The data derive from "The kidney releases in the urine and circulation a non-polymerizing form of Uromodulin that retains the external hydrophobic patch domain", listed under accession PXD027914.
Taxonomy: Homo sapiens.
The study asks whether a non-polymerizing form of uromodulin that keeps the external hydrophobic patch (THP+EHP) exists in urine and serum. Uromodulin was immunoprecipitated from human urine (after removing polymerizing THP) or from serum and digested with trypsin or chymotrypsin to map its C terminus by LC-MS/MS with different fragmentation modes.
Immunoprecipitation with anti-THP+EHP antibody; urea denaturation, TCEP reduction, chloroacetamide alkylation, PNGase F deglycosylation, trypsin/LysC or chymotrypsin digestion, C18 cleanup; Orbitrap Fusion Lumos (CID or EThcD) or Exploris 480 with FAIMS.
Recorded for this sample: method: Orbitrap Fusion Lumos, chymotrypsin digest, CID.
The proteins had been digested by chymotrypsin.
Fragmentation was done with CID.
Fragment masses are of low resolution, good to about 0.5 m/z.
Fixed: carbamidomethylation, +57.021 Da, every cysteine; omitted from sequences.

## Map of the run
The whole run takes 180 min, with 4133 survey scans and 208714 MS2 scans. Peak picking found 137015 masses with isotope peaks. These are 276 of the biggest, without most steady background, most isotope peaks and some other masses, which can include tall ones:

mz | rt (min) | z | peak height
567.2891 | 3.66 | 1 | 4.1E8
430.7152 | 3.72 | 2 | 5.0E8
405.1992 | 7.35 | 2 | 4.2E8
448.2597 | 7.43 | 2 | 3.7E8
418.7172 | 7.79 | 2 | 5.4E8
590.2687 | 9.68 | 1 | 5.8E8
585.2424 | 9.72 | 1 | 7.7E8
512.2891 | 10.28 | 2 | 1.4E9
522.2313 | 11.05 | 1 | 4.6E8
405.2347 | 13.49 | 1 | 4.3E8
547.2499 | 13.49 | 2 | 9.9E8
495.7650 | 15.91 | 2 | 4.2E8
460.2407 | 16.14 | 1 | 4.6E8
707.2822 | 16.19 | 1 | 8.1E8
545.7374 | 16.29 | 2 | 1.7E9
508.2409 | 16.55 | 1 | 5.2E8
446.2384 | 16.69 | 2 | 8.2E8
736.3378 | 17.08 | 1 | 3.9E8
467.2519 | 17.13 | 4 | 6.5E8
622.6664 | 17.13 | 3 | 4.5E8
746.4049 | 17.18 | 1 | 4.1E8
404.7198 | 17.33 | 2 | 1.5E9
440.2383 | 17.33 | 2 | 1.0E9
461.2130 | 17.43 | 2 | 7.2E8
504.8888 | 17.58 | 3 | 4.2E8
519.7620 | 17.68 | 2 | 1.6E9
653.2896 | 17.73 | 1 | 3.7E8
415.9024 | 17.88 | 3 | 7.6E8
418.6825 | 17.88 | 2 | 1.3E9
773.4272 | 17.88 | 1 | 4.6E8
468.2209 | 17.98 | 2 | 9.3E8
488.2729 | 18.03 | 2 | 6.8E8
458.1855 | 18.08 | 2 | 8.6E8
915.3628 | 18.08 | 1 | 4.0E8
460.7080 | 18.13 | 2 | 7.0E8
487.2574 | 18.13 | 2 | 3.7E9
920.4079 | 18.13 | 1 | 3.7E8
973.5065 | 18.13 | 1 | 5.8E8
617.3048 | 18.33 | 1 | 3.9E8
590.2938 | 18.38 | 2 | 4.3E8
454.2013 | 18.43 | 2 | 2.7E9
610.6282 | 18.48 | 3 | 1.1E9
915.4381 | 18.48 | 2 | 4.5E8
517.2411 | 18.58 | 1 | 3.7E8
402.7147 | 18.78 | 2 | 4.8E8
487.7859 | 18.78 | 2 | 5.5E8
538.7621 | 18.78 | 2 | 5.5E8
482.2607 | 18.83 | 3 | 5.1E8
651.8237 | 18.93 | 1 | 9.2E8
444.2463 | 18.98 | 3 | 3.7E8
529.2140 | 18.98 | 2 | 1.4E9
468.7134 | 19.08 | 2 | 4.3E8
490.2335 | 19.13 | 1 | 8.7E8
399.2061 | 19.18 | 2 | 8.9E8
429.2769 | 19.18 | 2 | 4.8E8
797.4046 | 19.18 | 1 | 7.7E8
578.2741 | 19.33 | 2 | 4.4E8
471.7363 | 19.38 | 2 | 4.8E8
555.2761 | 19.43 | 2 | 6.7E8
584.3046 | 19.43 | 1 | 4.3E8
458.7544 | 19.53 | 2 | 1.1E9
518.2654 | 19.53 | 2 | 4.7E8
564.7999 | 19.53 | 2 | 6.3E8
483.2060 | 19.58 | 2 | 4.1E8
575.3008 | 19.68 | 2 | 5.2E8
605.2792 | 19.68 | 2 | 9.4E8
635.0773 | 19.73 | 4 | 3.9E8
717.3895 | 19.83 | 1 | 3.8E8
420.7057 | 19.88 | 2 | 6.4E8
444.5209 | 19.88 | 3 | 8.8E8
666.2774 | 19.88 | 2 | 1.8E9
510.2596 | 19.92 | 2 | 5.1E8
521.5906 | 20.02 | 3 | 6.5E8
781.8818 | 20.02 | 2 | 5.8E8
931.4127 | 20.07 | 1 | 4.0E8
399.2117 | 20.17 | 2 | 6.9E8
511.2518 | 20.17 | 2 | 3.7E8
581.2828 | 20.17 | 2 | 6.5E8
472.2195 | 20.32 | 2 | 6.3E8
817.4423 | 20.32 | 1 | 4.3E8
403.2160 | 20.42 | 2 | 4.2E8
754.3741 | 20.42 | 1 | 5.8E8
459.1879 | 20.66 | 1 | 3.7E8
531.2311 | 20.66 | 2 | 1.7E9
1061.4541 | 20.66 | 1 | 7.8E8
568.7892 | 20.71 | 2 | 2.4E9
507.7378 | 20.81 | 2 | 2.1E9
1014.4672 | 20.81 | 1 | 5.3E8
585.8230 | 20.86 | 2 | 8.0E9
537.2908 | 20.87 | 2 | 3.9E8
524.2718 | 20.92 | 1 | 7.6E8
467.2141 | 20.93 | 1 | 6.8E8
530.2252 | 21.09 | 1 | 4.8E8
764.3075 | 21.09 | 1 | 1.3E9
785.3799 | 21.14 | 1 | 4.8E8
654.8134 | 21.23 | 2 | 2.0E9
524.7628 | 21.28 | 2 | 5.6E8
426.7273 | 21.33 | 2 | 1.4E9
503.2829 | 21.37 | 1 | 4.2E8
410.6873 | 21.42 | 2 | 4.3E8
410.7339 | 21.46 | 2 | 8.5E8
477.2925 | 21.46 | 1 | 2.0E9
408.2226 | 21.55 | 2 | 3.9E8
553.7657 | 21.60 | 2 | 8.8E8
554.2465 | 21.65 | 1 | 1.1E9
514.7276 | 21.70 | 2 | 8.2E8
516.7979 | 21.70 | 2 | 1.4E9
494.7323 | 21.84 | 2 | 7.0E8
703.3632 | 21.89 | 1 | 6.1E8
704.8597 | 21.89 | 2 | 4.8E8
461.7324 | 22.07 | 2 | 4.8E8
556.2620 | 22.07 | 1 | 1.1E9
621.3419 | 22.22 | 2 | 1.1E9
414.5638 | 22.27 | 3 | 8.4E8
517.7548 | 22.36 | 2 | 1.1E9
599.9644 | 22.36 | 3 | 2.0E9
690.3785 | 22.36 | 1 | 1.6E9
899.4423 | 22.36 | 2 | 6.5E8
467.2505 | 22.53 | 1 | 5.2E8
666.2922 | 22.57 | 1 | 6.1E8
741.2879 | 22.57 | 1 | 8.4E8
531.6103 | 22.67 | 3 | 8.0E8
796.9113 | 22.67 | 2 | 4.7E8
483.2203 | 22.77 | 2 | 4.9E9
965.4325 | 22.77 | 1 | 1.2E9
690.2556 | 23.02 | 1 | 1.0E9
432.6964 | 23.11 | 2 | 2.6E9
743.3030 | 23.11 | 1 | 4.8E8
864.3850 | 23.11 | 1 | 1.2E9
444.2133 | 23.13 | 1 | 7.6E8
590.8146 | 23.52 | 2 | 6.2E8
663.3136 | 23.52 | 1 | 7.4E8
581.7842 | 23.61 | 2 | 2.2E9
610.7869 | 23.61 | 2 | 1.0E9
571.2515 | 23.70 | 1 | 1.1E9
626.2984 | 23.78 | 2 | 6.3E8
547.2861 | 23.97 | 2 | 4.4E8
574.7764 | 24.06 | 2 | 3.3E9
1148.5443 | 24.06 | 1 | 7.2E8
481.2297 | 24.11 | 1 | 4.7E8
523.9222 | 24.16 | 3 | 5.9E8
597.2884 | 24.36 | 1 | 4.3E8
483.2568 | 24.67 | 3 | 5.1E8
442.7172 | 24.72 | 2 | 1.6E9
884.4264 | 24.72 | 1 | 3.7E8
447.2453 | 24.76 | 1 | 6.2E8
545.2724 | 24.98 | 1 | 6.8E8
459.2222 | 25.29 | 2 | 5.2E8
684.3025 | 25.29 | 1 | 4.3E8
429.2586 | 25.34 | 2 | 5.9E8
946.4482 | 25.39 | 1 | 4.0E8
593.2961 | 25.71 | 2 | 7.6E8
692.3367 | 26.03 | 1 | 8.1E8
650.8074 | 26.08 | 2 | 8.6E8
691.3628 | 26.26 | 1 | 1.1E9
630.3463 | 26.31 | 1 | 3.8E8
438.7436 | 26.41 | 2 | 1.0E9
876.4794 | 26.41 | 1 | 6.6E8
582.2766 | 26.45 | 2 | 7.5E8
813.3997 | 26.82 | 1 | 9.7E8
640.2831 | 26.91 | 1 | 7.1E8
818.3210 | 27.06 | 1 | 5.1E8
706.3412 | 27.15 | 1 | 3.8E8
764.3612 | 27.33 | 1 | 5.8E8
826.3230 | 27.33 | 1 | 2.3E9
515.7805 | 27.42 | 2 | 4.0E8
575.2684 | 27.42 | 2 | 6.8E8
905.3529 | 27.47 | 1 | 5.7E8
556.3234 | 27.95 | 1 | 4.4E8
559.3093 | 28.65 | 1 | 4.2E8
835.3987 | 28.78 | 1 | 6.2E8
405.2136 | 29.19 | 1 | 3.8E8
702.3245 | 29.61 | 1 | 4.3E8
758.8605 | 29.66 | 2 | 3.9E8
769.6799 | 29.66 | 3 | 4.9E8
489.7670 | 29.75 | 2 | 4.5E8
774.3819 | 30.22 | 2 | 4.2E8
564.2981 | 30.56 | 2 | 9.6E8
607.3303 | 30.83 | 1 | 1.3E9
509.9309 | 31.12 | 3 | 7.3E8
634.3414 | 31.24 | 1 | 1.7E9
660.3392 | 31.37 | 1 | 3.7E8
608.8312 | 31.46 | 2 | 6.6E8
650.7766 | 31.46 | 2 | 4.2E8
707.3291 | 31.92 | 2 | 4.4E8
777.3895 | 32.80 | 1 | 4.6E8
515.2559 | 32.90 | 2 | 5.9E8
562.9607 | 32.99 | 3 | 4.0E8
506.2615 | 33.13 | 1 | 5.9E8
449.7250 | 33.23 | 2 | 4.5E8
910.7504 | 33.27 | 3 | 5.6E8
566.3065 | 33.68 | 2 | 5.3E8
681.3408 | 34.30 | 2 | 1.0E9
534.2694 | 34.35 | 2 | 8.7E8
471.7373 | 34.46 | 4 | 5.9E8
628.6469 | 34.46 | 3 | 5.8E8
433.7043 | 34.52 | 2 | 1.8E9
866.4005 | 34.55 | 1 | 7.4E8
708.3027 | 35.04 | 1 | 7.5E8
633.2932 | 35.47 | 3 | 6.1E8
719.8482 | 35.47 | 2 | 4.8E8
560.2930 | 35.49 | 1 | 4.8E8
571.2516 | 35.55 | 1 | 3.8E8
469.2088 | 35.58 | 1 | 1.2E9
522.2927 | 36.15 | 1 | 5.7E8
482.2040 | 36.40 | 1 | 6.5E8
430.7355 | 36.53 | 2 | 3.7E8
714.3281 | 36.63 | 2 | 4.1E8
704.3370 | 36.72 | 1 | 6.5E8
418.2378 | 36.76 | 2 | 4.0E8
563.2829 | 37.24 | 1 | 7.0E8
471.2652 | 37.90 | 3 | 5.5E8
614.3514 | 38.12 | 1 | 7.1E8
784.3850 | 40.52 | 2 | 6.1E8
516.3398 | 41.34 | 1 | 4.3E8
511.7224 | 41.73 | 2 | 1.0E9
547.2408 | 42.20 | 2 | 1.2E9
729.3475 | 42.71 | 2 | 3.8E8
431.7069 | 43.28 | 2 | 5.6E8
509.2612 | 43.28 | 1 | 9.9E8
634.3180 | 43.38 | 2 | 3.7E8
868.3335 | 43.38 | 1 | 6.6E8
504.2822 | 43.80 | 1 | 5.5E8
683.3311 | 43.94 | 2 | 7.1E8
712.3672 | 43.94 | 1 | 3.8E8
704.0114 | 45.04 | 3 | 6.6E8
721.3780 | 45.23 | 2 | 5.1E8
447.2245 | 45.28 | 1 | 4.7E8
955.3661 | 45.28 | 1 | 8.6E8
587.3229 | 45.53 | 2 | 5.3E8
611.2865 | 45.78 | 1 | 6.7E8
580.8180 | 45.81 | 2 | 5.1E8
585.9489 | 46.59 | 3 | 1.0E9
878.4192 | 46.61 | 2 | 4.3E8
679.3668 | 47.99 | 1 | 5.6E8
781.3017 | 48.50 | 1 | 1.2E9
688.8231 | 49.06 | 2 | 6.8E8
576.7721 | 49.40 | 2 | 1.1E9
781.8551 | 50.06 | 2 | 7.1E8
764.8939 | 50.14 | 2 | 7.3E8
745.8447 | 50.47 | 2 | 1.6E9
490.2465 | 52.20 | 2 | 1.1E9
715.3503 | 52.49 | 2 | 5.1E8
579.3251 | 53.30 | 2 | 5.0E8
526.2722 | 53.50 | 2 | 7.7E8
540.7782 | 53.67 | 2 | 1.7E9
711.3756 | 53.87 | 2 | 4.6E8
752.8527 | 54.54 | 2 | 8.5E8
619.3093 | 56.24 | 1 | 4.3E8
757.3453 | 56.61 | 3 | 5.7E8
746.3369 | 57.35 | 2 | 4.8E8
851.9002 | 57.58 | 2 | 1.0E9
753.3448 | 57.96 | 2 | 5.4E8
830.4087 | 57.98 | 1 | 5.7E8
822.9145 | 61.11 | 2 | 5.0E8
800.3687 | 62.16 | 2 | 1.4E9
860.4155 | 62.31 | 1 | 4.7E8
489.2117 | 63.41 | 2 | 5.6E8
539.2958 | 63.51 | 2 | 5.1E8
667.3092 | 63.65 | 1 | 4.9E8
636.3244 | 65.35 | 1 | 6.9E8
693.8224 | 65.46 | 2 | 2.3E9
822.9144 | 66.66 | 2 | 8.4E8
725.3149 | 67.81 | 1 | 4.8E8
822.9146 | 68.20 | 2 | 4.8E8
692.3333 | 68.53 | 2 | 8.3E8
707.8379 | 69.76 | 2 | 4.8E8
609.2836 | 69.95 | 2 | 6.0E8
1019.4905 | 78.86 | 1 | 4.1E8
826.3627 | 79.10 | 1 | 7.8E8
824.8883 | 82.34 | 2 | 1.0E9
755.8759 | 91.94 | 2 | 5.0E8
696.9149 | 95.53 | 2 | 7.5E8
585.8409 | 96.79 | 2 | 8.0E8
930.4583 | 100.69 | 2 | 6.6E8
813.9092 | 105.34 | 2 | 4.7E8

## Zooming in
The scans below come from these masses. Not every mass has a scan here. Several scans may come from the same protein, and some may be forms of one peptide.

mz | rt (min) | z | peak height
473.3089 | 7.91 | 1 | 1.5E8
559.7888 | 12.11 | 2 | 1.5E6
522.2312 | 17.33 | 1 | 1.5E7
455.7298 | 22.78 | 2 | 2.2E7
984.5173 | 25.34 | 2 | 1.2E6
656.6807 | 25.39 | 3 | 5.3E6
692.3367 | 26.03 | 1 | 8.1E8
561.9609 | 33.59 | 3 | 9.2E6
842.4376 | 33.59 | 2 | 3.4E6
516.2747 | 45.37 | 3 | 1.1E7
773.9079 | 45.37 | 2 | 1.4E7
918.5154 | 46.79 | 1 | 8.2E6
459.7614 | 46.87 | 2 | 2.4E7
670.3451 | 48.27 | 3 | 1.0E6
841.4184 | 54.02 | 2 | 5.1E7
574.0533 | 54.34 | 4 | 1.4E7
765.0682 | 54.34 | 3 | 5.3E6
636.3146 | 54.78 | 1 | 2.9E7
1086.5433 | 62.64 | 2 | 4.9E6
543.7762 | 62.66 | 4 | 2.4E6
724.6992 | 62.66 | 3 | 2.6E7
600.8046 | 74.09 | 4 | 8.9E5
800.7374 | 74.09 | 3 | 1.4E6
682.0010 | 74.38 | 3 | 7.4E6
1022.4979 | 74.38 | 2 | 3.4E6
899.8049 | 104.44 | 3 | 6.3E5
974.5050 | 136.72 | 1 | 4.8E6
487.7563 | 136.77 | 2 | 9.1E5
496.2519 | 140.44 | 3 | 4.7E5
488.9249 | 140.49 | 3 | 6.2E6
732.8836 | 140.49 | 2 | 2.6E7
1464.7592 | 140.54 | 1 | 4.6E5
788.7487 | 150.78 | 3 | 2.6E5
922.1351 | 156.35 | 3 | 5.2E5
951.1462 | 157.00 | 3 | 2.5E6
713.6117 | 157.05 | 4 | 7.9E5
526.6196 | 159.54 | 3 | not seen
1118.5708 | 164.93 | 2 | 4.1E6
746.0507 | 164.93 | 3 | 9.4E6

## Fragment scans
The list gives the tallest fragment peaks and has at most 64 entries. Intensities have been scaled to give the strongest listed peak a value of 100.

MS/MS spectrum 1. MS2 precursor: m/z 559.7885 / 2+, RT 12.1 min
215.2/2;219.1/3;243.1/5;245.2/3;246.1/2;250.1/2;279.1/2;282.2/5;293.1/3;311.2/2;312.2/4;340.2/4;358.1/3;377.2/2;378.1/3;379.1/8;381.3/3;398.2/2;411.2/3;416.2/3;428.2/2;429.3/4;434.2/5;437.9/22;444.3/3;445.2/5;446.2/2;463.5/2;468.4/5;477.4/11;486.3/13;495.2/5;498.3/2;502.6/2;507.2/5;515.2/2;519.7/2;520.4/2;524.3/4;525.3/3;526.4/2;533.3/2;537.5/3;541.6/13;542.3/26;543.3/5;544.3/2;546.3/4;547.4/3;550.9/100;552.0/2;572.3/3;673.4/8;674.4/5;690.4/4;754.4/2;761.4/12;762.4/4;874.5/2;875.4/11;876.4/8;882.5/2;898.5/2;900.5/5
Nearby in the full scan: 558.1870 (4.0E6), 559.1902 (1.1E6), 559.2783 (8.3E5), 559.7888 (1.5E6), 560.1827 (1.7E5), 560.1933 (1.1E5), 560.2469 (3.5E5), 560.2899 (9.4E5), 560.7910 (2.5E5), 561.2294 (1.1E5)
Proposed sequence: EDIAQKSKAE
Assignment confidence: very strong, 99%
Lower-ranked matches: none close
Fragment ions: y_2 = 219.1, b_2 = 245.2, b_3-H2O = 340.2, b_3 = 358.1, b_4-H2O = 411.2, y_4-H2O = 416.2, b_4 = 429.3, y_4 = 434.2, y_8 2+ = 437.9, b_9-H2O 2+ = 477.4, b_9 2+ or y_9-H2O 2+ = 486.3, precursor-H2O 2+ = 550.9, y_6-NH3 = 673.4, y_6 = 690.4, b_7-H2O = 754.4, y_7 = 761.4, y_7 iso1 = 762.4, y_8 = 874.5, b_8-H2O = 882.5, b_8 = 900.5

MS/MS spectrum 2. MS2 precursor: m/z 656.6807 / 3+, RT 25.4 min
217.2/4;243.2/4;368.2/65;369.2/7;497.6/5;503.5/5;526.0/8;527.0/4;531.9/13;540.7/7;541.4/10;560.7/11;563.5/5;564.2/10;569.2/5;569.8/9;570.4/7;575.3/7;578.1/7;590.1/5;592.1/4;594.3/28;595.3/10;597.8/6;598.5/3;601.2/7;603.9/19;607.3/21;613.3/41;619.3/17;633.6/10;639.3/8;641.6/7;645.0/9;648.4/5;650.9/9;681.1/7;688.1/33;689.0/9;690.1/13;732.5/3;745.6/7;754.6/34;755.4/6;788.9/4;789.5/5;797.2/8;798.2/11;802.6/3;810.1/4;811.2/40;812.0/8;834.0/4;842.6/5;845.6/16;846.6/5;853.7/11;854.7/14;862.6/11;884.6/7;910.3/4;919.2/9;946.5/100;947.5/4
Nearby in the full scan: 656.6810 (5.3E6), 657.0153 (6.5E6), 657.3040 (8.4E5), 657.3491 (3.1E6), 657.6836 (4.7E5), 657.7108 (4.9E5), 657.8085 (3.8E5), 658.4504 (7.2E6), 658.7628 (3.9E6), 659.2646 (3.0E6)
Proposed sequence: AGRHGDSVRNSKIEISEL
Assignment confidence: very strong, 99%
Lower-ranked matches: none close
Fragment ions: y_2-H2O = 243.2, b_11-NH3 2+ or b_11-H2O 2+ = 560.7, b_11 2+ = 569.8, b_6 = 594.3, b_6 iso1 = 595.3, b_17 3+ = 613.3, b_12 2+ = 633.6, precursor-H2O 3+ = 650.9, y_12 2+ = 688.1, b_13 2+ = 690.1, b_14 2+ = 754.6, b_15 2+ = 811.2, y_15 2+ = 842.6, b_16-H2O 2+ = 845.6, b_16 2+ = 854.7, b_17 2+ = 919.2

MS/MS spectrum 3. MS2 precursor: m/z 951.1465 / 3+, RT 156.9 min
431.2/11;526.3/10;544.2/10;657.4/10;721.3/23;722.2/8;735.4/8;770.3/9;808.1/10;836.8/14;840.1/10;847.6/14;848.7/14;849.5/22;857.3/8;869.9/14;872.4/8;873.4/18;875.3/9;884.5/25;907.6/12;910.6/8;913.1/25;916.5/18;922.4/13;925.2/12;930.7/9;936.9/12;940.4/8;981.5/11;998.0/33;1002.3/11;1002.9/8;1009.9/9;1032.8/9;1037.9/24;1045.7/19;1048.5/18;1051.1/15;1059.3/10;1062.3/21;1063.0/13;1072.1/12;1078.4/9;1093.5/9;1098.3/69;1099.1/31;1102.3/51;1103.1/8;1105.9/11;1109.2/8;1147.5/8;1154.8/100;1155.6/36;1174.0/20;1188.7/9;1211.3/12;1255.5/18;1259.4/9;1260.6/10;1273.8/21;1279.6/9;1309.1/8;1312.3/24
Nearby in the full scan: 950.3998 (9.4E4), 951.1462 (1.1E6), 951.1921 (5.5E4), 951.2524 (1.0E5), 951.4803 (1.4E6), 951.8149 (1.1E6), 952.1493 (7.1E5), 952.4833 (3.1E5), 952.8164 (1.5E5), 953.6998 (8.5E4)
Proposed sequence: DLDSIIAEVKAQYEDIAQKSKAEAES
Assignment confidence: very strong, 99%
Lower-ranked matches: none close
Fragment ions: b_4 = 431.2, b_5-H2O = 526.3, b_5 = 544.2, b_6 = 657.4, y_7 = 721.3, y_7 iso1 = 722.2, y_21 3+ = 770.3, y_8 = 849.5, b_8 = 857.3, y_16 2+ = 884.5, y_25 3+ = 913.1, y_18 2+ = 998.0, b_18 2+ = 1002.3, y_10 = 1048.5, y_19 2+ = 1063.0, y_20 2+ = 1098.3, y_21 2+ = 1154.8, y_22 2+ = 1211.3, b_23 2+ = 1273.8, b_24 2+ = 1309.1, y_24 2+ = 1312.3

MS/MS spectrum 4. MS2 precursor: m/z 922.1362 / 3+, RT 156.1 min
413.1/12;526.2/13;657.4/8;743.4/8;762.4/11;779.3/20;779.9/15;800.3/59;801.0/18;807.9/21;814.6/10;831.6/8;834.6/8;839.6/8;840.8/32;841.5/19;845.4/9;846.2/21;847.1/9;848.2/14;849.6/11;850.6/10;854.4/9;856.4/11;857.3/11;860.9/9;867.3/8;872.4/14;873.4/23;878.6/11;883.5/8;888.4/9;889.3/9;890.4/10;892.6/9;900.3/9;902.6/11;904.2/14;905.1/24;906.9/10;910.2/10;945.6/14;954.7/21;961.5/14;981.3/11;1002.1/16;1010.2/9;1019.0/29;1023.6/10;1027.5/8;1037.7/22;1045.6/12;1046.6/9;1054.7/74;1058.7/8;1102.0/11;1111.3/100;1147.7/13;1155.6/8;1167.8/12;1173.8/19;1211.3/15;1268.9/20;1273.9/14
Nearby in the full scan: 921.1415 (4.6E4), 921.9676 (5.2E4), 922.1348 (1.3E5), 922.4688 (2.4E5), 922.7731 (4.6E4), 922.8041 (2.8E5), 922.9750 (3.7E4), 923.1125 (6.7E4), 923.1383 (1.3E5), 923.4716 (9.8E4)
Relative to scan 3, the neutral mass is about 87.03 Da lighter. The peaks in common include that scan's b_6, b_18 2+ and b_23 2+. Shifted by that mass, divided by the ion's charge: scan 3's y_8 to 762.4 (y_7 here), y_10 to 961.5 (y_9 here), y_16 2+ to 840.8 (y_15 2+ here), y_18 2+ to 954.7 (y_17 2+ here), y_19 2+ to 1019.0 (y_18 2+ here).
Proposed sequence: DLDSIIAEVKAQYEDIAQKSKAEAE
Assignment confidence: very strong, 99%
Lower-ranked matches: none close
Fragment ions: b_4-H2O = 413.1, b_5-H2O = 526.2, b_6 = 657.4, y_7 = 762.4, y_15 2+ = 840.8, b_15 2+ or y_23 3+ = 846.2, y_8-H2O = 872.4, y_8-NH3 or b_24 3+ = 873.4, y_8 = 890.4, b_16 2+ = 902.6, y_16 2+ = 905.1, y_17 2+ = 954.7, y_9 = 961.5, b_18 2+ = 1002.1, y_18 2+ = 1019.0, y_19 2+ = 1054.7, y_20 2+ = 1111.3, b_11 = 1155.6, y_21 2+ = 1167.8, b_21 2+ = 1173.8, y_22 2+ = 1211.3, y_23 2+ = 1268.9, b_23 2+ = 1273.9

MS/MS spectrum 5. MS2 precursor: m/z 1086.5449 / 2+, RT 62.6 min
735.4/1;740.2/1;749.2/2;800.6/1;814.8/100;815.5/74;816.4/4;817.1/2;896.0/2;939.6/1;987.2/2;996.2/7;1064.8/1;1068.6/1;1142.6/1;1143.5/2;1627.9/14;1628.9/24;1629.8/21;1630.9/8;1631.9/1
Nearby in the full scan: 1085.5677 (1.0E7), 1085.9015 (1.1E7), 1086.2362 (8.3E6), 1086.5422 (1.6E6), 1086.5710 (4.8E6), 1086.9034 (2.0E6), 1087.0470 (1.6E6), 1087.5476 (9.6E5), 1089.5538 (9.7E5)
Proposed sequence: KAQYEDIAQKSKAEAESLY
Assignment confidence: strong, 90%
Lower-ranked matches: none close
Fragment ions: b_6 = 735.4, b_16 2+ = 896.0, b_18 2+ = 996.2

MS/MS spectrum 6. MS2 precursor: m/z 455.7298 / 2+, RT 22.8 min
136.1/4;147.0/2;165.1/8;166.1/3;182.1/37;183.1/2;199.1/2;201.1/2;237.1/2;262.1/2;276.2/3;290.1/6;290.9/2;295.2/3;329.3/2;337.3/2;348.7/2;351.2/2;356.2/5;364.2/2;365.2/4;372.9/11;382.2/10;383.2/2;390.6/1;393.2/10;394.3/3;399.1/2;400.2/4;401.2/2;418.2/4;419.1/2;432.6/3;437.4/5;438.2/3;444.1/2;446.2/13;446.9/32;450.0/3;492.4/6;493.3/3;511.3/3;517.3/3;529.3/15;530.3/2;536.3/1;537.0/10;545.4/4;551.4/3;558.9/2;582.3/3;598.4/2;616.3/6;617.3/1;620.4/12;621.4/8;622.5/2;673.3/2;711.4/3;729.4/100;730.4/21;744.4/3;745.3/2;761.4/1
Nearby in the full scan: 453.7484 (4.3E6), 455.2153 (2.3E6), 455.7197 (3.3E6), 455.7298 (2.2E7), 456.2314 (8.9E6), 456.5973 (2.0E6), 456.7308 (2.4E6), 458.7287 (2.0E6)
Proposed sequence: KAEAESLY
Assignment confidence: very strong, 99%
Lower-ranked matches: none close
Fragment ions: imm. Y = 136.1, y_1 = 182.1, y_2 = 295.2, b_3 = 329.3, y_3 = 382.2, b_4 = 400.2, precursor-H2O 2+ = 446.9, b_5 = 529.3, b_5 iso1 = 530.3, y_5 = 582.3, b_6 = 616.3, b_6 iso1 = 617.3, b_7 = 729.4, b_7 iso1 = 730.4

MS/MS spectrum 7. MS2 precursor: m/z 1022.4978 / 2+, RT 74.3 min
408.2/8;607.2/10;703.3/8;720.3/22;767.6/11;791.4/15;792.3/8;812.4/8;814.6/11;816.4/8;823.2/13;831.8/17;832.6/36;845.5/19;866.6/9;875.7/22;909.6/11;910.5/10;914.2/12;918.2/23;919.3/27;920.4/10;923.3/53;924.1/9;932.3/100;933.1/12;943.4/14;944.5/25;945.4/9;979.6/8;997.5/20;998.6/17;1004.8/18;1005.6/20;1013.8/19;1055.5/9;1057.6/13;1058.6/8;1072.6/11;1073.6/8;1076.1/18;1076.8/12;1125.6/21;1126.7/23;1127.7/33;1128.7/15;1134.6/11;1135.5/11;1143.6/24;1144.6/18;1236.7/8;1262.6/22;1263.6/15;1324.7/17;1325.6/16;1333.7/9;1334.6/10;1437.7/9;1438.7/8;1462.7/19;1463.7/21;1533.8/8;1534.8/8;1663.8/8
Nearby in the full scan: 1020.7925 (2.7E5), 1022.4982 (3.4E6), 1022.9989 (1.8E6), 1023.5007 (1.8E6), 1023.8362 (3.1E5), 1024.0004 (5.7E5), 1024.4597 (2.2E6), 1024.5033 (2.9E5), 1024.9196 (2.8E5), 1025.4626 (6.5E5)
Proposed sequence: AQYEDIAQKSKAEAESLY
Assignment confidence: very strong, 99%
Lower-ranked matches: none close
Fragment ions: b_5 = 607.2, b_6-NH3 = 703.3, b_6 = 720.3, b_7 = 791.4, b_7 iso1 = 792.3, y_8 = 910.5, b_8 = 919.3, b_8 iso1 = 920.4, y_16 2+ = 923.3, b_17 2+ = 932.3, y_9 = 997.5, precursor-H2O 2+ = 1013.8, y_10 = 1125.6, b_10 = 1134.6, y_11-NH3 = 1236.7, b_11 = 1262.6, b_11 iso1 = 1263.6, y_12 = 1324.7, y_12 iso1 = 1325.6, b_12 = 1333.7, y_13 = 1437.7, y_13 iso1 = 1438.7, b_13 = 1462.7, b_13 iso1 = 1463.7, b_14 = 1533.8, y_15-H2O = 1663.8

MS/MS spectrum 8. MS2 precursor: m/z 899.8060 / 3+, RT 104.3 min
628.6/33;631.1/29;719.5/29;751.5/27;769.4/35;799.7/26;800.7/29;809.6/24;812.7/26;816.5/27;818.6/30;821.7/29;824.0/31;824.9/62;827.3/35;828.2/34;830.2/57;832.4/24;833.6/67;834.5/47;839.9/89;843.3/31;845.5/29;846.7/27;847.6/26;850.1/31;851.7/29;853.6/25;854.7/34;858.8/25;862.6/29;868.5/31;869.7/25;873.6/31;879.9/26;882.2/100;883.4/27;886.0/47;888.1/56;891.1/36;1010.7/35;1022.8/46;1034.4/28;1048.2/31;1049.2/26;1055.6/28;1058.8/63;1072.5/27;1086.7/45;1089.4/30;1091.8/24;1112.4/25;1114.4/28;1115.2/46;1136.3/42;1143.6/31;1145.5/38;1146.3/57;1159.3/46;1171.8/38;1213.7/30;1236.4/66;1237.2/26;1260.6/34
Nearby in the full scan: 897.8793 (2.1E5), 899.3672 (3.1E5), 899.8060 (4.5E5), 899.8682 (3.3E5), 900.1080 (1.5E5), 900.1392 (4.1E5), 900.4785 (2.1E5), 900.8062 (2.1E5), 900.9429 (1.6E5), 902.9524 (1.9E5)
Proposed sequence: IIAEVKAQYEDIAQKSKAEAESLY
Assignment confidence: strong, 90%
Lower-ranked matches: none close
Fragment ions: b_11 2+ = 631.1, y_13 2+ = 719.5, b_8 = 853.6, y_18 2+ = 1022.8, b_19 2+ = 1058.8, y_19 2+ = 1086.7, y_20 2+ = 1136.3, b_10 = 1145.5, y_22 2+ = 1236.4, b_11 = 1260.6

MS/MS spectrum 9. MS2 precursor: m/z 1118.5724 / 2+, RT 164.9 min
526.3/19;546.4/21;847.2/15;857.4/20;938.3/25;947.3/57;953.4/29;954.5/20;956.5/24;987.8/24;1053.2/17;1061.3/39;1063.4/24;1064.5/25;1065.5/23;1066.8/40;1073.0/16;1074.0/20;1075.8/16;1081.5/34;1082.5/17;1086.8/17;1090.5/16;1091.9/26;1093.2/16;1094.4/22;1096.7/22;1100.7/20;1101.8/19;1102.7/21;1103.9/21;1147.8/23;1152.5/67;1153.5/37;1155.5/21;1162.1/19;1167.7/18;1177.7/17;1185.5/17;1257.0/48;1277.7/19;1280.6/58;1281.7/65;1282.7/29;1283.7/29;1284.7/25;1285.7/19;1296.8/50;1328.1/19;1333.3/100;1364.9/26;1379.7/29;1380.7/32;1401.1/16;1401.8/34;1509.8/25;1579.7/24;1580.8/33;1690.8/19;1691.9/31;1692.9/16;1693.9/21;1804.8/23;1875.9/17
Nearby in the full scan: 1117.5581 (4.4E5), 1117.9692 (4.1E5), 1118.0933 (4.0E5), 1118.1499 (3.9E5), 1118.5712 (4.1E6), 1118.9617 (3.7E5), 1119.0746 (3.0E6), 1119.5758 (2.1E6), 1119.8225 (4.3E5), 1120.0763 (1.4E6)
Proposed sequence: DLDSIIAEVKAQYEDIAQKS
Assignment confidence: very strong, 99%
Lower-ranked matches: none close
Fragment ions: b_5-H2O = 526.3, y_5 = 546.4, b_8 = 857.4, y_17 2+ = 947.3, y_8 = 953.4, y_8 iso1 = 954.5, b_9 = 956.5, y_19 2+ = 1061.3, y_9-NH3 = 1064.5, y_9 = 1081.5, y_9 iso1 = 1082.5, y_10 = 1152.5, y_10 iso1 = 1153.5, b_11 = 1155.5, y_11 = 1280.6, b_12 = 1283.7, b_12 iso1 = 1284.7, y_12 = 1379.7, y_14 = 1579.7, b_15 = 1690.8, y_15 = 1692.9

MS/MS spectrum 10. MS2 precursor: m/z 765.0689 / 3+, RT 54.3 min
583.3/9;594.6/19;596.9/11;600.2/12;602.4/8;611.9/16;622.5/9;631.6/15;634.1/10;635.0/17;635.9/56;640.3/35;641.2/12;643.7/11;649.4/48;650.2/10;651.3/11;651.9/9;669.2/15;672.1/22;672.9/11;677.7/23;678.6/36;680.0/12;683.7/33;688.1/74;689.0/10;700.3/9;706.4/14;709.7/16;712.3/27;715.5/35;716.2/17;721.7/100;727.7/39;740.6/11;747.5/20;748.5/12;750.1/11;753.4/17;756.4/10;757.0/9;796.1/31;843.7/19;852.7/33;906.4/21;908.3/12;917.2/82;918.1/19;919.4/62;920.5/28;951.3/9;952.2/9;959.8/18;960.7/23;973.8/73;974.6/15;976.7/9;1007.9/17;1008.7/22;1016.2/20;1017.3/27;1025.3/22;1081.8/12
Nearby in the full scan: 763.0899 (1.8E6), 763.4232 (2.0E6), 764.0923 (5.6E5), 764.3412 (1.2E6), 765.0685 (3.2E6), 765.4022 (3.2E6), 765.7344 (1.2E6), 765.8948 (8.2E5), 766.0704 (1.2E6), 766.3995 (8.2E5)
Against scan 2, the neutral mass is about 325.16 Da heavier. Shared peaks include that scan's y_12 2+. Shifted by that mass, divided by the ion's charge: that scan's b_6 to 919.4 (b_9 here), b_12 2+ to 796.1 (b_15 2+ here), b_13 2+ to 852.7 (b_16 2+ here), b_14 2+ to 917.2 (b_17 2+ here), b_15 2+ to 973.8 (b_18 2+ here).
Proposed sequence: [Gln->pyro-Glu]-QITAGRHGDSVRNSKIEISEL
Assignment confidence: very strong, 99%
Lower-ranked matches: none close
Fragment ions: b_12 2+ = 631.6, b_18 3+ = 649.4, b_19 3+ = 678.6, y_12 2+ = 688.1, b_20 3+ = 721.7, b_7 = 747.5, b_7 iso1 = 748.5, b_15 2+ = 796.1, b_16 2+ = 852.7, b_17 2+ = 917.2, b_9 = 919.4, b_18 2+ = 973.8, b_19 2+ = 1017.3, b_20 2+ = 1081.8

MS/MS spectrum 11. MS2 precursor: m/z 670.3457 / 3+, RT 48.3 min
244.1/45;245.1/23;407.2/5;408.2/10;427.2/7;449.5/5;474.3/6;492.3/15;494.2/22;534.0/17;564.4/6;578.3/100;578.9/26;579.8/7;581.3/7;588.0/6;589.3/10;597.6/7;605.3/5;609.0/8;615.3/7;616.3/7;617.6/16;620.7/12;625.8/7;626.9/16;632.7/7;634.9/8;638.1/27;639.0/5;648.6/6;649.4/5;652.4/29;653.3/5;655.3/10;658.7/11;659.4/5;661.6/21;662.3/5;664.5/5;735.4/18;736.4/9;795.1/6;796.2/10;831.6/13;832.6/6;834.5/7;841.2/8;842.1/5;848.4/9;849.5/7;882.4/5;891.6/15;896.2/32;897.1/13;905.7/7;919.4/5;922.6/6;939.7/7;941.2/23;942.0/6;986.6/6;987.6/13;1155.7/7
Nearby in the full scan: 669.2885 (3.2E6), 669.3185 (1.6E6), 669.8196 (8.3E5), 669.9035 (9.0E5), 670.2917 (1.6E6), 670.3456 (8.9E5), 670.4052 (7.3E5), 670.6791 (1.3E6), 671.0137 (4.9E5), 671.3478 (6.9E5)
Proposed sequence: KAQYEDIAQKSKAEAESL
Assignment confidence: very strong, 99%
Lower-ranked matches: none close
Fragment ions: b_4-NH3 = 474.3, y_11 2+ = 581.3, b_17 3+ = 626.9, y_12 2+ = 638.1, b_6 = 735.4, b_6 iso1 = 736.4, b_14 2+ = 796.2, b_15 2+ = 831.6, y_8 = 834.5, b_7 = 848.4, b_7 iso1 = 849.5, b_16 2+ = 896.2, y_16 2+ = 905.7, b_8 = 919.4, b_17 2+ = 939.7, y_17 2+ = 941.2

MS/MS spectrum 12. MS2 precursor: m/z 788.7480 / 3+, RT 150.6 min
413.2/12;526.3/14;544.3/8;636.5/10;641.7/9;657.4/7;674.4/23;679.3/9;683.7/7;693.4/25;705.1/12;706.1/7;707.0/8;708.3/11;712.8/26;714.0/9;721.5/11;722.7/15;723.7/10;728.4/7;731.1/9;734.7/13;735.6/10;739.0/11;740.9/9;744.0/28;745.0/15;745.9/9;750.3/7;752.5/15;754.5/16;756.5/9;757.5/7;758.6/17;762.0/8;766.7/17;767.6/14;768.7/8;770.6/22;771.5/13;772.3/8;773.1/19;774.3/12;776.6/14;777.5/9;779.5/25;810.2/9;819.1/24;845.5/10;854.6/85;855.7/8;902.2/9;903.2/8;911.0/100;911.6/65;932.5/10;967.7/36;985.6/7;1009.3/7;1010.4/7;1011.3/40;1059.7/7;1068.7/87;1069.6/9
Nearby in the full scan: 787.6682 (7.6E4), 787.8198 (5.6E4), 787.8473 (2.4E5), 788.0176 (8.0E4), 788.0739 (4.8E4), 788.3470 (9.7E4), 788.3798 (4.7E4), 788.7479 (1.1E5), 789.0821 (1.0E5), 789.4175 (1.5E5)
Relative to scan 4, this peptide measures about 400.16 Da lighter. Moved by the same mass, divided by the ion's charge: scan 4's y_16 2+ to 705.1 (y_12 2+ here), y_17 2+ to 754.5 (y_13 2+ here), y_18 2+ to 819.1 (y_14 2+ here), y_19 2+ to 854.6 (y_15 2+ here), y_20 2+ to 911.0 (y_16 2+ here).
Proposed sequence: DLDSIIAEVKAQYEDIAQKSK
Assignment confidence: very strong, 99%
Lower-ranked matches: none close
Fragment ions: b_4-H2O = 413.2, b_5-H2O = 526.3, y_6 = 674.4, y_12 2+ = 705.1, b_7 = 728.4, y_13 2+ = 754.5, y_14 2+ = 819.1, y_15 2+ = 854.6, y_16 2+ = 911.0, y_17 2+ = 967.7, y_18 2+ = 1011.3, y_19-H2O 2+ = 1059.7, y_19 2+ = 1068.7

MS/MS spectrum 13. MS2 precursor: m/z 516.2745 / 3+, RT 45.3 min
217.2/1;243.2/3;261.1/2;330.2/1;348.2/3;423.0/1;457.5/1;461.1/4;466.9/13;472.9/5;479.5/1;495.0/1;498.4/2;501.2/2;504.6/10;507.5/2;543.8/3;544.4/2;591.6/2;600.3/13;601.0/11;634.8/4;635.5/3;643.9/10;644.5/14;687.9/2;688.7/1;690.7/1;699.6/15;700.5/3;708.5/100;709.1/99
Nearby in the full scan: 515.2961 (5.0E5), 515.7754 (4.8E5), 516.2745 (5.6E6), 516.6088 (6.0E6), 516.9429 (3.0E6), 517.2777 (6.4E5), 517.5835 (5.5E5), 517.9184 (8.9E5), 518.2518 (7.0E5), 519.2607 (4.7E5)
Against scan 2, this peptide measures about 421.22 Da lighter. The peaks in common include scan 2's y_12 2+. Moved by the same mass, divided by the ion's charge: that scan's b_14 2+ to 543.8 (b_10 2+ here), b_15 2+ to 600.3 (b_11 2+ here), b_16 2+ to 643.9 (b_12 2+ here), b_17 2+ to 708.5 (b_13 2+ here).
Proposed sequence: GDSVRNSKIEISEL
Assignment confidence: very strong, 99%
Lower-ranked matches: none close
Fragment ions: y_2-H2O = 243.2, y_3 = 348.2, y_4 = 461.1, b_10 2+ = 543.8, b_11 2+ = 600.3, b_12-H2O 2+ = 634.8, b_12 2+ = 643.9, y_11 2+ = 644.5, y_12 2+ = 687.9, b_13-H2O 2+ = 699.6, b_13 2+ = 708.5

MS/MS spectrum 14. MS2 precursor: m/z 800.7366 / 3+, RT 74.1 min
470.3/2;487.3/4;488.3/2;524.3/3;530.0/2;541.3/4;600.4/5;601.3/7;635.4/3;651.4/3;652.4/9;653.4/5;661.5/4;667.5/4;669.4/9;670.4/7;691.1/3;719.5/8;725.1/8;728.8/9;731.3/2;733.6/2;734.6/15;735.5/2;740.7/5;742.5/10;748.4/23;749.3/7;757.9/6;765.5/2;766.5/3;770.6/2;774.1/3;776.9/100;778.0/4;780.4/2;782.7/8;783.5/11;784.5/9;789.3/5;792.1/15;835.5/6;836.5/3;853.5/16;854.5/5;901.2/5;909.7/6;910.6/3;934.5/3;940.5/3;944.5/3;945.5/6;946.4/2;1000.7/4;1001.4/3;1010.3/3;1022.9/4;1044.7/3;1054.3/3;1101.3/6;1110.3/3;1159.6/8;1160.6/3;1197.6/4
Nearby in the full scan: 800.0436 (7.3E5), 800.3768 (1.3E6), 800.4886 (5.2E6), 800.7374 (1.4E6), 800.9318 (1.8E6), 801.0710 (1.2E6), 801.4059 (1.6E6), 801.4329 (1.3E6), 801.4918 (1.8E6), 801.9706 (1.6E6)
Proposed sequence: EVKAQYEDIAQKSKAEAESLY
Assignment confidence: strong, 90%
Lower-ranked matches: none close
Fragment ions: y_17-H2O 3+ = 652.4, y_14 2+ = 776.9

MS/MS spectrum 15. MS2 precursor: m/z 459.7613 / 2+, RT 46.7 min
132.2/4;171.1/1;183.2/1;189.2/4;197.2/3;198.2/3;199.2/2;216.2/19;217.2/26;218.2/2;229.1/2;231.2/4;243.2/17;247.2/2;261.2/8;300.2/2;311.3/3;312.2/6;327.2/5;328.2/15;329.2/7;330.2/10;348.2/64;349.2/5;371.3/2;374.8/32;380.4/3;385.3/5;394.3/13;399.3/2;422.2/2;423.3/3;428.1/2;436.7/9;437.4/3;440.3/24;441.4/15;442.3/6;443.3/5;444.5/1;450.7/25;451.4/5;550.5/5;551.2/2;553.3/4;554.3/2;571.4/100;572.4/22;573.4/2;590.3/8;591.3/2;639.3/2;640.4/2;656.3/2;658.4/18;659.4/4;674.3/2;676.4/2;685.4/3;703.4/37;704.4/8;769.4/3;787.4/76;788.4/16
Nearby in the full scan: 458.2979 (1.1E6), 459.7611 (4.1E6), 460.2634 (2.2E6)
Proposed sequence: SKIEISEL
Assignment confidence: very strong, 99%
Lower-ranked matches: none close
Fragment ions: y_1 = 132.2, b_2 = 216.2, y_2-H2O = 243.2, y_2 = 261.2, b_3-H2O = 311.3, b_3-NH3 = 312.2, b_3 = 329.2, y_3-H2O = 330.2, y_3 = 348.2, b_7 2+ = 394.3, b_4-H2O = 440.3, precursor-H2O 2+ = 450.7, b_5-H2O = 553.3, b_5 = 571.4, y_5 = 590.3, y_5 iso1 = 591.3, b_6-H2O = 640.4, b_6 = 658.4, b_6 iso1 = 659.4, y_6-H2O = 685.4, y_6 = 703.4, y_6 iso1 = 704.4, b_7-H2O = 769.4, b_7 = 787.4, b_7 iso1 = 788.4

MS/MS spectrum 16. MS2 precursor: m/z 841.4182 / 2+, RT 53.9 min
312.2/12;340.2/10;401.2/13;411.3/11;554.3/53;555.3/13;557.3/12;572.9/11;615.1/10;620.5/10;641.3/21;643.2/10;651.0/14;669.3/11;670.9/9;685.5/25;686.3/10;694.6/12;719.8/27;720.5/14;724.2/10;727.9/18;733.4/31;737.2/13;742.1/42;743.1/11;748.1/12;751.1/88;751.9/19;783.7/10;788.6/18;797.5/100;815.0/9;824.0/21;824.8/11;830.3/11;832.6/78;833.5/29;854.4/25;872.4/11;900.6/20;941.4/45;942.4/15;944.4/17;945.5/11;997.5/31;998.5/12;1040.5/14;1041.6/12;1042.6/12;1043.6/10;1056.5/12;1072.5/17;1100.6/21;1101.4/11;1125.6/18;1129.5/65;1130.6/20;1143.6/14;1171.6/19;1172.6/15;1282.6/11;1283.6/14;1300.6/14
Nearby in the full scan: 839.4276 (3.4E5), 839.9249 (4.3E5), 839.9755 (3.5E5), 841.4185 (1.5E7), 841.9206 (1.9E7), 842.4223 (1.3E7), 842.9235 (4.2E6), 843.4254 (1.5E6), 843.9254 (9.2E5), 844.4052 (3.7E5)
Relative to scan 7, the neutral mass is about 362.16 Da lighter. The peaks in common include that scan's y_9 and y_10. Moved by the same mass, divided by the ion's charge: that scan's b_8 to 557.3 (b_5 here), b_11 to 900.6 (b_8 here), b_13 to 1100.6 (b_10 here), b_14 to 1171.6 (b_11 here), b_17 2+ to 751.1 (b_14 2+ here).
Proposed sequence: EDIAQKSKAEAESLY
Assignment confidence: very strong, 99%
Lower-ranked matches: none close
Fragment ions: b_3-H2O = 340.2, a_4 = 401.2, b_5 = 557.3, b_14 2+ = 751.1, precursor-H2O 2+ = 832.6, b_8 = 900.6, y_9 = 997.5, y_9 iso1 = 998.5, b_10 = 1100.6, b_10 iso1 = 1101.4, y_10 = 1125.6, b_11 = 1171.6, b_11 iso1 = 1172.6, b_12-H2O = 1282.6, b_12-NH3 = 1283.6, b_12 = 1300.6

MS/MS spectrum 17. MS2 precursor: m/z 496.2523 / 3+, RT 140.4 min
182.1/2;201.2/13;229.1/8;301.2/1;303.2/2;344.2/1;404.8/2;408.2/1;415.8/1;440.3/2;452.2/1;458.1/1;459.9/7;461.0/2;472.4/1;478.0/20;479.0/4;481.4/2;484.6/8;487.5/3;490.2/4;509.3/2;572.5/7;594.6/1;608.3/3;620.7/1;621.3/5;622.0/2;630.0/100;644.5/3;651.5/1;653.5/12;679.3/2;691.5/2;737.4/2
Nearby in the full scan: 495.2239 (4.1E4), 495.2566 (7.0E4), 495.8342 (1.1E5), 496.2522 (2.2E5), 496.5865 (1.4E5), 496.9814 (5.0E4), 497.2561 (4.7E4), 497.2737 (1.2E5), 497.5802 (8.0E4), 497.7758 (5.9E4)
Proposed sequence: unidentified

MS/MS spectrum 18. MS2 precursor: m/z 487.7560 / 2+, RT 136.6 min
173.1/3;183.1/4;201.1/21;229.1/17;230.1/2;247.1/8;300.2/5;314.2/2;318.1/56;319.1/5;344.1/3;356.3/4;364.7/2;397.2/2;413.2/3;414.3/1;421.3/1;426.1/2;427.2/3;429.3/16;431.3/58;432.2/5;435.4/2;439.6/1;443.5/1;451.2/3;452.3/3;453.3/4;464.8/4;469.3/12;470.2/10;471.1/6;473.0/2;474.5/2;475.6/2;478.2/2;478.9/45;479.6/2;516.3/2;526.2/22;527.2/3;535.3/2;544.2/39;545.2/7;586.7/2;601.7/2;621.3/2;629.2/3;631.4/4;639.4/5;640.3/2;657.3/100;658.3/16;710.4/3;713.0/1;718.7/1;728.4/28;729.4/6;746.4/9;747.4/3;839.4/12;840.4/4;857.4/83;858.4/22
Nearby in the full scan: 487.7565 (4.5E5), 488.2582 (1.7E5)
Against scan 9, this peptide measures about 1261.63 Da lighter. Shared peaks include scan 9's b_8. Shifted by that mass: scan 9's y_14 to 318.1 (y_3 here), y_15 to 431.3 (y_4 here).
Proposed sequence: DLDSIIAEV
Assignment confidence: very strong, 99%
Lower-ranked matches: none close
Fragment ions: a_2 = 201.1, b_2 = 229.1, y_2 = 247.1, y_3-H2O = 300.2, y_3 = 318.1, b_3 = 344.1, y_4 = 431.3, y_4 iso1 = 432.2, precursor-H2O 2+ = 478.9, a_5 = 516.3, b_5-H2O = 526.2, b_5-H2O iso1 = 527.2, b_5 or y_5 = 544.2, y_6 = 631.4, b_6-H2O = 639.4, b_6-H2O iso1 = 640.3, b_6 = 657.3, b_6 iso1 = 658.3, b_7-H2O = 710.4, b_7 = 728.4, b_7 iso1 = 729.4, y_7 = 746.4, y_7 iso1 = 747.4, b_8-H2O = 839.4, b_8-H2O iso1 = 840.4, b_8 = 857.4, b_8 iso1 = 858.4

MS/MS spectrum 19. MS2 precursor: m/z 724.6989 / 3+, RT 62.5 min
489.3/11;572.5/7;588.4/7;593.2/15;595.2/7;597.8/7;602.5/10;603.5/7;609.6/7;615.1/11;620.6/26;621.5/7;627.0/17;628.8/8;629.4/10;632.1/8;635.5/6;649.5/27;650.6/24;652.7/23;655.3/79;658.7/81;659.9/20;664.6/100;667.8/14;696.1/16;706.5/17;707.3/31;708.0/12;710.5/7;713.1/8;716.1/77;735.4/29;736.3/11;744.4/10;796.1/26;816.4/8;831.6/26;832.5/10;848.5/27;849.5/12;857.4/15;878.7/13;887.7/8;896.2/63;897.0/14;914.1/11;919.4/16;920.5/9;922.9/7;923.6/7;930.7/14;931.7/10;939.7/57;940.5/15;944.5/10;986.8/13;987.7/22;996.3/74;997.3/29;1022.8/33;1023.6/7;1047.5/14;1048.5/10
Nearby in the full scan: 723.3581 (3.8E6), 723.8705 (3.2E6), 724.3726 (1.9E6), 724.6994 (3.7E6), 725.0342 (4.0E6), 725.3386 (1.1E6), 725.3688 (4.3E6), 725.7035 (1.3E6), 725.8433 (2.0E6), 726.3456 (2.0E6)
Same neutral mass as scan 5, at another charge and at about the same time. The peaks in common include scan 5's b_6, b_16 2+ and b_18 2+.
Proposed sequence: KAQYEDIAQKSKAEAESLY
Assignment confidence: very strong, 99%
Lower-ranked matches: none close
Fragment ions: b_10 2+ = 588.4, b_11 2+ = 632.1, b_18 3+ = 664.6, b_12 2+ = 696.1, a_6 = 707.3, y_13-H2O 2+ = 710.5, b_6 = 735.4, b_6 iso1 = 736.3, b_14 2+ = 796.1, b_15 2+ = 831.6, b_7 = 848.5, b_7 iso1 = 849.5, b_16 2+ = 896.2, b_8 = 919.4, b_8 iso1 = 920.5, y_16 2+ = 922.9, b_17 2+ = 939.7, b_18 2+ = 996.3, y_18 2+ = 1022.8, b_9 = 1047.5, b_9 iso1 = 1048.5

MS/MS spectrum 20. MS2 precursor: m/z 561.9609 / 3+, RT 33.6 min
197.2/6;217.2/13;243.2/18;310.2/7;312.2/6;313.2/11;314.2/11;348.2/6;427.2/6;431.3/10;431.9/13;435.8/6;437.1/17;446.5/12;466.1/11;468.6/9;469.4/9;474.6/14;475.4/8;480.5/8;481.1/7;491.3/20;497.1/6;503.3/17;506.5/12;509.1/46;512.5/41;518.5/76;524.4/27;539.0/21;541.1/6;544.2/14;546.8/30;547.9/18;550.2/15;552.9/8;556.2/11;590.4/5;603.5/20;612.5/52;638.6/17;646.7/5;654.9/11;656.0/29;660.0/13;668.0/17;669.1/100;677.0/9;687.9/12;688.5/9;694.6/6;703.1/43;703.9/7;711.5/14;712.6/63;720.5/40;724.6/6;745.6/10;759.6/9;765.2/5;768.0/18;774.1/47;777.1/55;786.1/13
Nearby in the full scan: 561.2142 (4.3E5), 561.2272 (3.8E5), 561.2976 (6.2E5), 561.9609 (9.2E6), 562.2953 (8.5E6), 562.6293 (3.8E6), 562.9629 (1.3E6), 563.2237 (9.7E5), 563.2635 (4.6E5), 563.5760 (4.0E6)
Against scan 13, this peptide measures about 137.06 Da heavier. Recurring here: scan 13's y_3 and y_12 2+. Moved by the same mass, divided by the ion's charge: scan 13's b_10 2+ to 612.5 (b_11 2+ here), b_11 2+ to 669.1 (b_12 2+ here), b_12 2+ to 712.6 (b_13 2+ here), b_13 2+ to 777.1 (b_14 2+ here).
Proposed sequence: HGDSVRNSKIEISEL
Assignment confidence: very strong, 99%
Lower-ranked matches: none close
Fragment ions: y_2-H2O = 243.2, b_3 = 310.2, y_3 = 348.2, b_8 2+ = 427.2, b_9 2+ = 491.3, b_14 3+ = 518.5, b_10-H2O 2+ = 539.0, precursor-H2O 3+ = 556.2, y_5 = 590.4, b_11 2+ = 612.5, b_12-H2O 2+ = 660.0, b_12 2+ = 669.1, y_12 2+ = 687.9, y_6 = 703.1, y_6 iso1 = 703.9, b_13 2+ = 712.6, y_13 2+ = 745.6, b_14-H2O 2+ = 768.0, y_14 2+ = 774.1, b_14 2+ = 777.1

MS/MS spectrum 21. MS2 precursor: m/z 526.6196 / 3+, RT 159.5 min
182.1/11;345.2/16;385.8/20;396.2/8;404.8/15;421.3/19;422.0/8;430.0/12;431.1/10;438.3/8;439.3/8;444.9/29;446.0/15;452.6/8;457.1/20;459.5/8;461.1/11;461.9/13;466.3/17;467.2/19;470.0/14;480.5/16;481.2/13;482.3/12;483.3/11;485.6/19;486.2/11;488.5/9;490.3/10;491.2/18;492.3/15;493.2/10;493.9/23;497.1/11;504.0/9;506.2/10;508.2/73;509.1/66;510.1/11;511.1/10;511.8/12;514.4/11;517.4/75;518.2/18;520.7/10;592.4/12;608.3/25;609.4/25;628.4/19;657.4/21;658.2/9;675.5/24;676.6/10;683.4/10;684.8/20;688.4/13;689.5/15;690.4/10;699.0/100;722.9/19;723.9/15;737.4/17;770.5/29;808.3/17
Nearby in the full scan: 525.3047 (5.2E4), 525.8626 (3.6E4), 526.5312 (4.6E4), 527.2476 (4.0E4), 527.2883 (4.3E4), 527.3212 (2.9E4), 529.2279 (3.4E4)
Proposed sequence: LDLDSIIAEVKAQY
Assignment confidence: very strong, 99%
Lower-ranked matches: none close
Fragment ions: y_1 = 182.1, b_7 2+ = 385.8, y_7 2+ = 404.8, b_8 2+ = 421.3, b_4 = 457.1, y_9 2+ = 517.4, y_5 = 608.3, b_6 = 657.4, b_6 iso1 = 658.2, y_12 2+ = 675.5, b_13 2+ = 699.0, y_6 = 737.4, b_7 = 770.5, y_7 = 808.3

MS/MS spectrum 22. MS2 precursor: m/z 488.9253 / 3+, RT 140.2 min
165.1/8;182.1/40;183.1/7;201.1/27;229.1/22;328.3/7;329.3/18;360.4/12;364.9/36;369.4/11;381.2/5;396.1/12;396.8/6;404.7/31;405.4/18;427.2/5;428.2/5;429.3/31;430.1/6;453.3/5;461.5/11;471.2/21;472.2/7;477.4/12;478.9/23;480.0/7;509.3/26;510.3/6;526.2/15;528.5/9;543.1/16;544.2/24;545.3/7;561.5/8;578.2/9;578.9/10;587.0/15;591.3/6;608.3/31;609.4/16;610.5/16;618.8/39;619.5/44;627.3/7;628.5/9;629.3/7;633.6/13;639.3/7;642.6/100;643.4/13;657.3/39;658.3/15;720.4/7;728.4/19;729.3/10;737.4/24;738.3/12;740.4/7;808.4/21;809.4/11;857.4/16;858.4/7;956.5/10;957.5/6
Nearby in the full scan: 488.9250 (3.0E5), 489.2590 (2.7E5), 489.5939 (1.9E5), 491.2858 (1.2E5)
Compared with scan 21, the neutral mass is about 113.08 Da lighter. Shared peaks include that scan's y_1, y_5, y_6, y_7 and y_7 2+. Shifted by that mass, divided by the ion's charge: that scan's b_6 to 544.2 (b_5 here), b_7 to 657.3 (b_6 here), b_7 2+ to 329.3 (b_6 2+ here), b_8 2+ to 364.9 (b_7 2+ here), b_13 2+ to 642.6 (b_12 2+ here).
Proposed sequence: DLDSIIAEVKAQY
Assignment confidence: very strong, 99%
Lower-ranked matches: none close
Fragment ions: y_1 = 182.1, a_2 = 201.1, b_2 = 229.1, b_6 2+ = 329.3, b_7 2+ = 364.9, y_6 2+ = 369.4, y_3 = 381.2, y_7 2+ = 404.7, b_8 2+ = 429.3, y_8 2+ = 461.5, b_9 2+ = 478.9, y_4 = 509.3, y_4 iso1 = 510.3, b_5-H2O = 526.2, b_10 2+ = 543.1, b_5 = 544.2, b_5 iso1 = 545.3, y_10 2+ = 561.5, b_11 2+ = 578.2, y_5-NH3 = 591.3, y_5 = 608.3, y_5 iso1 = 609.4, y_11 2+ = 618.8, b_12-H2O 2+ = 633.6, b_6-H2O = 639.3, b_12 2+ = 642.6, b_6 = 657.3, b_6 iso1 = 658.3, y_6-NH3 = 720.4, b_7 = 728.4, b_7 iso1 = 729.3, y_6 = 737.4, y_6 iso1 = 738.3, y_7 = 808.4, y_7 iso1 = 809.4, b_8 = 857.4, b_8 iso1 = 858.4, b_9 = 956.5, b_9 iso1 = 957.5

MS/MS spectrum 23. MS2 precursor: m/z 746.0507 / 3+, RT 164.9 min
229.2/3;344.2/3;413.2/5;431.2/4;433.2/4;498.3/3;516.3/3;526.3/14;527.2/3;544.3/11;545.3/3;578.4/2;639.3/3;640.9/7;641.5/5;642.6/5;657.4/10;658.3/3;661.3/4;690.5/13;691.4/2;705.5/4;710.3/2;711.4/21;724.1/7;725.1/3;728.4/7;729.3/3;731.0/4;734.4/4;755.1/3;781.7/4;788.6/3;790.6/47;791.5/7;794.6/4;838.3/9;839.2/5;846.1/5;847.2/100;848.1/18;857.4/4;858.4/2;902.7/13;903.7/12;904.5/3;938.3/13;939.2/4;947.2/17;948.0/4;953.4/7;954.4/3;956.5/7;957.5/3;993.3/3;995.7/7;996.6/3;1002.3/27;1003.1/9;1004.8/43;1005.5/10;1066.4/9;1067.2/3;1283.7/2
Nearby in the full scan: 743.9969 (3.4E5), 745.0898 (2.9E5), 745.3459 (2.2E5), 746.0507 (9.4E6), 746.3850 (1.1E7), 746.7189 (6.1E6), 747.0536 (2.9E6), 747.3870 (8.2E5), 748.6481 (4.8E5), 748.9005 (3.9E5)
The same neutral mass as scan 9, at another charge and at about the same time. Shared peaks include that scan's b_8, b_9, b_12, y_8 and y_17 2+.
Proposed sequence: DLDSIIAEVKAQYEDIAQKS
Assignment confidence: very strong, 99%
Lower-ranked matches: none close
Fragment ions: b_2 = 229.2, b_4-H2O = 413.2, b_4 = 431.2, y_4 = 433.2, a_5 = 516.3, b_5-H2O = 526.3, b_5-H2O iso1 = 527.2, b_5 = 544.3, b_5 iso1 = 545.3, b_11 2+ = 578.4, b_6-H2O = 639.3, y_11 2+ = 640.9, b_6 = 657.4, b_6 iso1 = 658.3, y_6 = 661.3, y_12 2+ = 690.5, b_7-H2O = 710.3, b_19 3+ or b_7-NH3 = 711.4, b_13 2+ = 724.1, b_7 = 728.4, b_7 iso1 = 729.3, y_13 2+ = 755.1, b_14 2+ = 788.6, y_14 2+ = 790.6, y_15-H2O 2+ or y_15-NH3 2+ = 838.3, b_15 2+ = 846.1, y_15 2+ = 847.2, b_8 = 857.4, b_8 iso1 = 858.4, b_16 2+ = 902.7, b_17 2+ or y_17-H2O 2+ = 938.3, y_17 2+ = 947.2, y_8 = 953.4, y_8 iso1 = 954.4, b_9 = 956.5, b_9 iso1 = 957.5, b_18 2+ = 1002.3, y_18 2+ = 1004.8, b_19 2+ = 1066.4, b_12 = 1283.7

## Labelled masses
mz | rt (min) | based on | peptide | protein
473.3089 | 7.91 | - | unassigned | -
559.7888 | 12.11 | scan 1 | EDIAQKSKAE | KRT1 (or a close relative), a contaminant
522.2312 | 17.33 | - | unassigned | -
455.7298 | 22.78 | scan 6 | KAEAESLY | KRT1 (or a close relative), a contaminant
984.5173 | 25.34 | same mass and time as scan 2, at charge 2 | AGRHGDSVRNSKIEISEL | KRT1 (or a close relative), a contaminant
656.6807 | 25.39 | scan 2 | AGRHGDSVRNSKIEISEL | KRT1 (or a close relative), a contaminant
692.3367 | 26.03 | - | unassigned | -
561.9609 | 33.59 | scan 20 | HGDSVRNSKIEISEL | KRT1 (or a close relative), a contaminant
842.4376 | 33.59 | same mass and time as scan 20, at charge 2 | HGDSVRNSKIEISEL | KRT1 (or a close relative), a contaminant
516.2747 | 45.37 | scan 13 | GDSVRNSKIEISEL | KRT1 (or a close relative), a contaminant
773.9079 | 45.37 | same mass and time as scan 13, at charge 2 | GDSVRNSKIEISEL | KRT1 (or a close relative), a contaminant
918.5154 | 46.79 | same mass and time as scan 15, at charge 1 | SKIEISEL | KRT1 (or a close relative), a contaminant
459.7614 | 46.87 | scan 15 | SKIEISEL | KRT1 (or a close relative), a contaminant
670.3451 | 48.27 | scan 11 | KAQYEDIAQKSKAEAESL | KRT1 (or a close relative), a contaminant
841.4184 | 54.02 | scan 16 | EDIAQKSKAEAESLY | KRT1 (or a close relative), a contaminant
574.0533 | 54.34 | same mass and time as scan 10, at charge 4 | [Gln->pyro-Glu]-QITAGRHGDSVRNSKIEISEL | KRT1 (or a close relative), a contaminant
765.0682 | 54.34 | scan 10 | [Gln->pyro-Glu]-QITAGRHGDSVRNSKIEISEL | KRT1 (or a close relative), a contaminant
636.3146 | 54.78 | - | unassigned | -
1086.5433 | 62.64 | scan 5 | KAQYEDIAQKSKAEAESLY | KRT1 (or a close relative), a contaminant
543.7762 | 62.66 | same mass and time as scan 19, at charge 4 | KAQYEDIAQKSKAEAESLY | KRT1 (or a close relative), a contaminant
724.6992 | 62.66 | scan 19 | KAQYEDIAQKSKAEAESLY | KRT1 (or a close relative), a contaminant
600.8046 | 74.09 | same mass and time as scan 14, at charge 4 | EVKAQYEDIAQKSKAEAESLY | KRT1 (or a close relative), a contaminant
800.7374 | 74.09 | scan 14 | EVKAQYEDIAQKSKAEAESLY | KRT1 (or a close relative), a contaminant
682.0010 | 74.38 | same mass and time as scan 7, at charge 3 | AQYEDIAQKSKAEAESLY | KRT1 (or a close relative), a contaminant
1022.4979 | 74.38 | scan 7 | AQYEDIAQKSKAEAESLY | KRT1 (or a close relative), a contaminant
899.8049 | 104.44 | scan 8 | IIAEVKAQYEDIAQKSKAEAESLY | KRT1 (or a close relative), a contaminant
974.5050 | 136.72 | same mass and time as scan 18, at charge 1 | DLDSIIAEV | KRT1 (or a close relative), a contaminant
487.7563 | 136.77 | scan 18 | DLDSIIAEV | KRT1 (or a close relative), a contaminant
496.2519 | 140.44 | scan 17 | unassigned | -
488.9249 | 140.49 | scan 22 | DLDSIIAEVKAQY | KRT1 (or a close relative), a contaminant
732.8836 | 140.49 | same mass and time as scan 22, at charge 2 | DLDSIIAEVKAQY | KRT1 (or a close relative), a contaminant
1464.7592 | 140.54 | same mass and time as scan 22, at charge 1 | DLDSIIAEVKAQY | KRT1 (or a close relative), a contaminant
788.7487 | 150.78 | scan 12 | DLDSIIAEVKAQYEDIAQKSK | KRT1 (or a close relative), a contaminant
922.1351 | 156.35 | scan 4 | DLDSIIAEVKAQYEDIAQKSKAEAE | KRT1 (or a close relative), a contaminant
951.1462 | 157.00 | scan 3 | DLDSIIAEVKAQYEDIAQKSKAEAES | KRT1 (or a close relative), a contaminant
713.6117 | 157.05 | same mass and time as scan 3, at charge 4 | DLDSIIAEVKAQYEDIAQKSKAEAES | KRT1 (or a close relative), a contaminant
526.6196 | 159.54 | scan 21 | LDLDSIIAEVKAQY | KRT1 (or a close relative), a contaminant
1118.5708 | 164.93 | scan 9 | DLDSIIAEVKAQYEDIAQKS | KRT1 (or a close relative), a contaminant
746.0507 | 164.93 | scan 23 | DLDSIIAEVKAQYEDIAQKS | KRT1 (or a close relative), a contaminant

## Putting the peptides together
- Scans 1, 2, 3, 4, 5, 6, 7, 8, 9, 10, 11, 12, 13, 14, 15, 16, 18, 19, 20, 21, 22 and 23: 20 peptides of Keratin, type II cytoskeletal 1 (KRT1, P04264), a common contaminant. These scans cover residues 345-373 and 381-401 of its 644 residues. 3 of the peptides could also come from a close relative.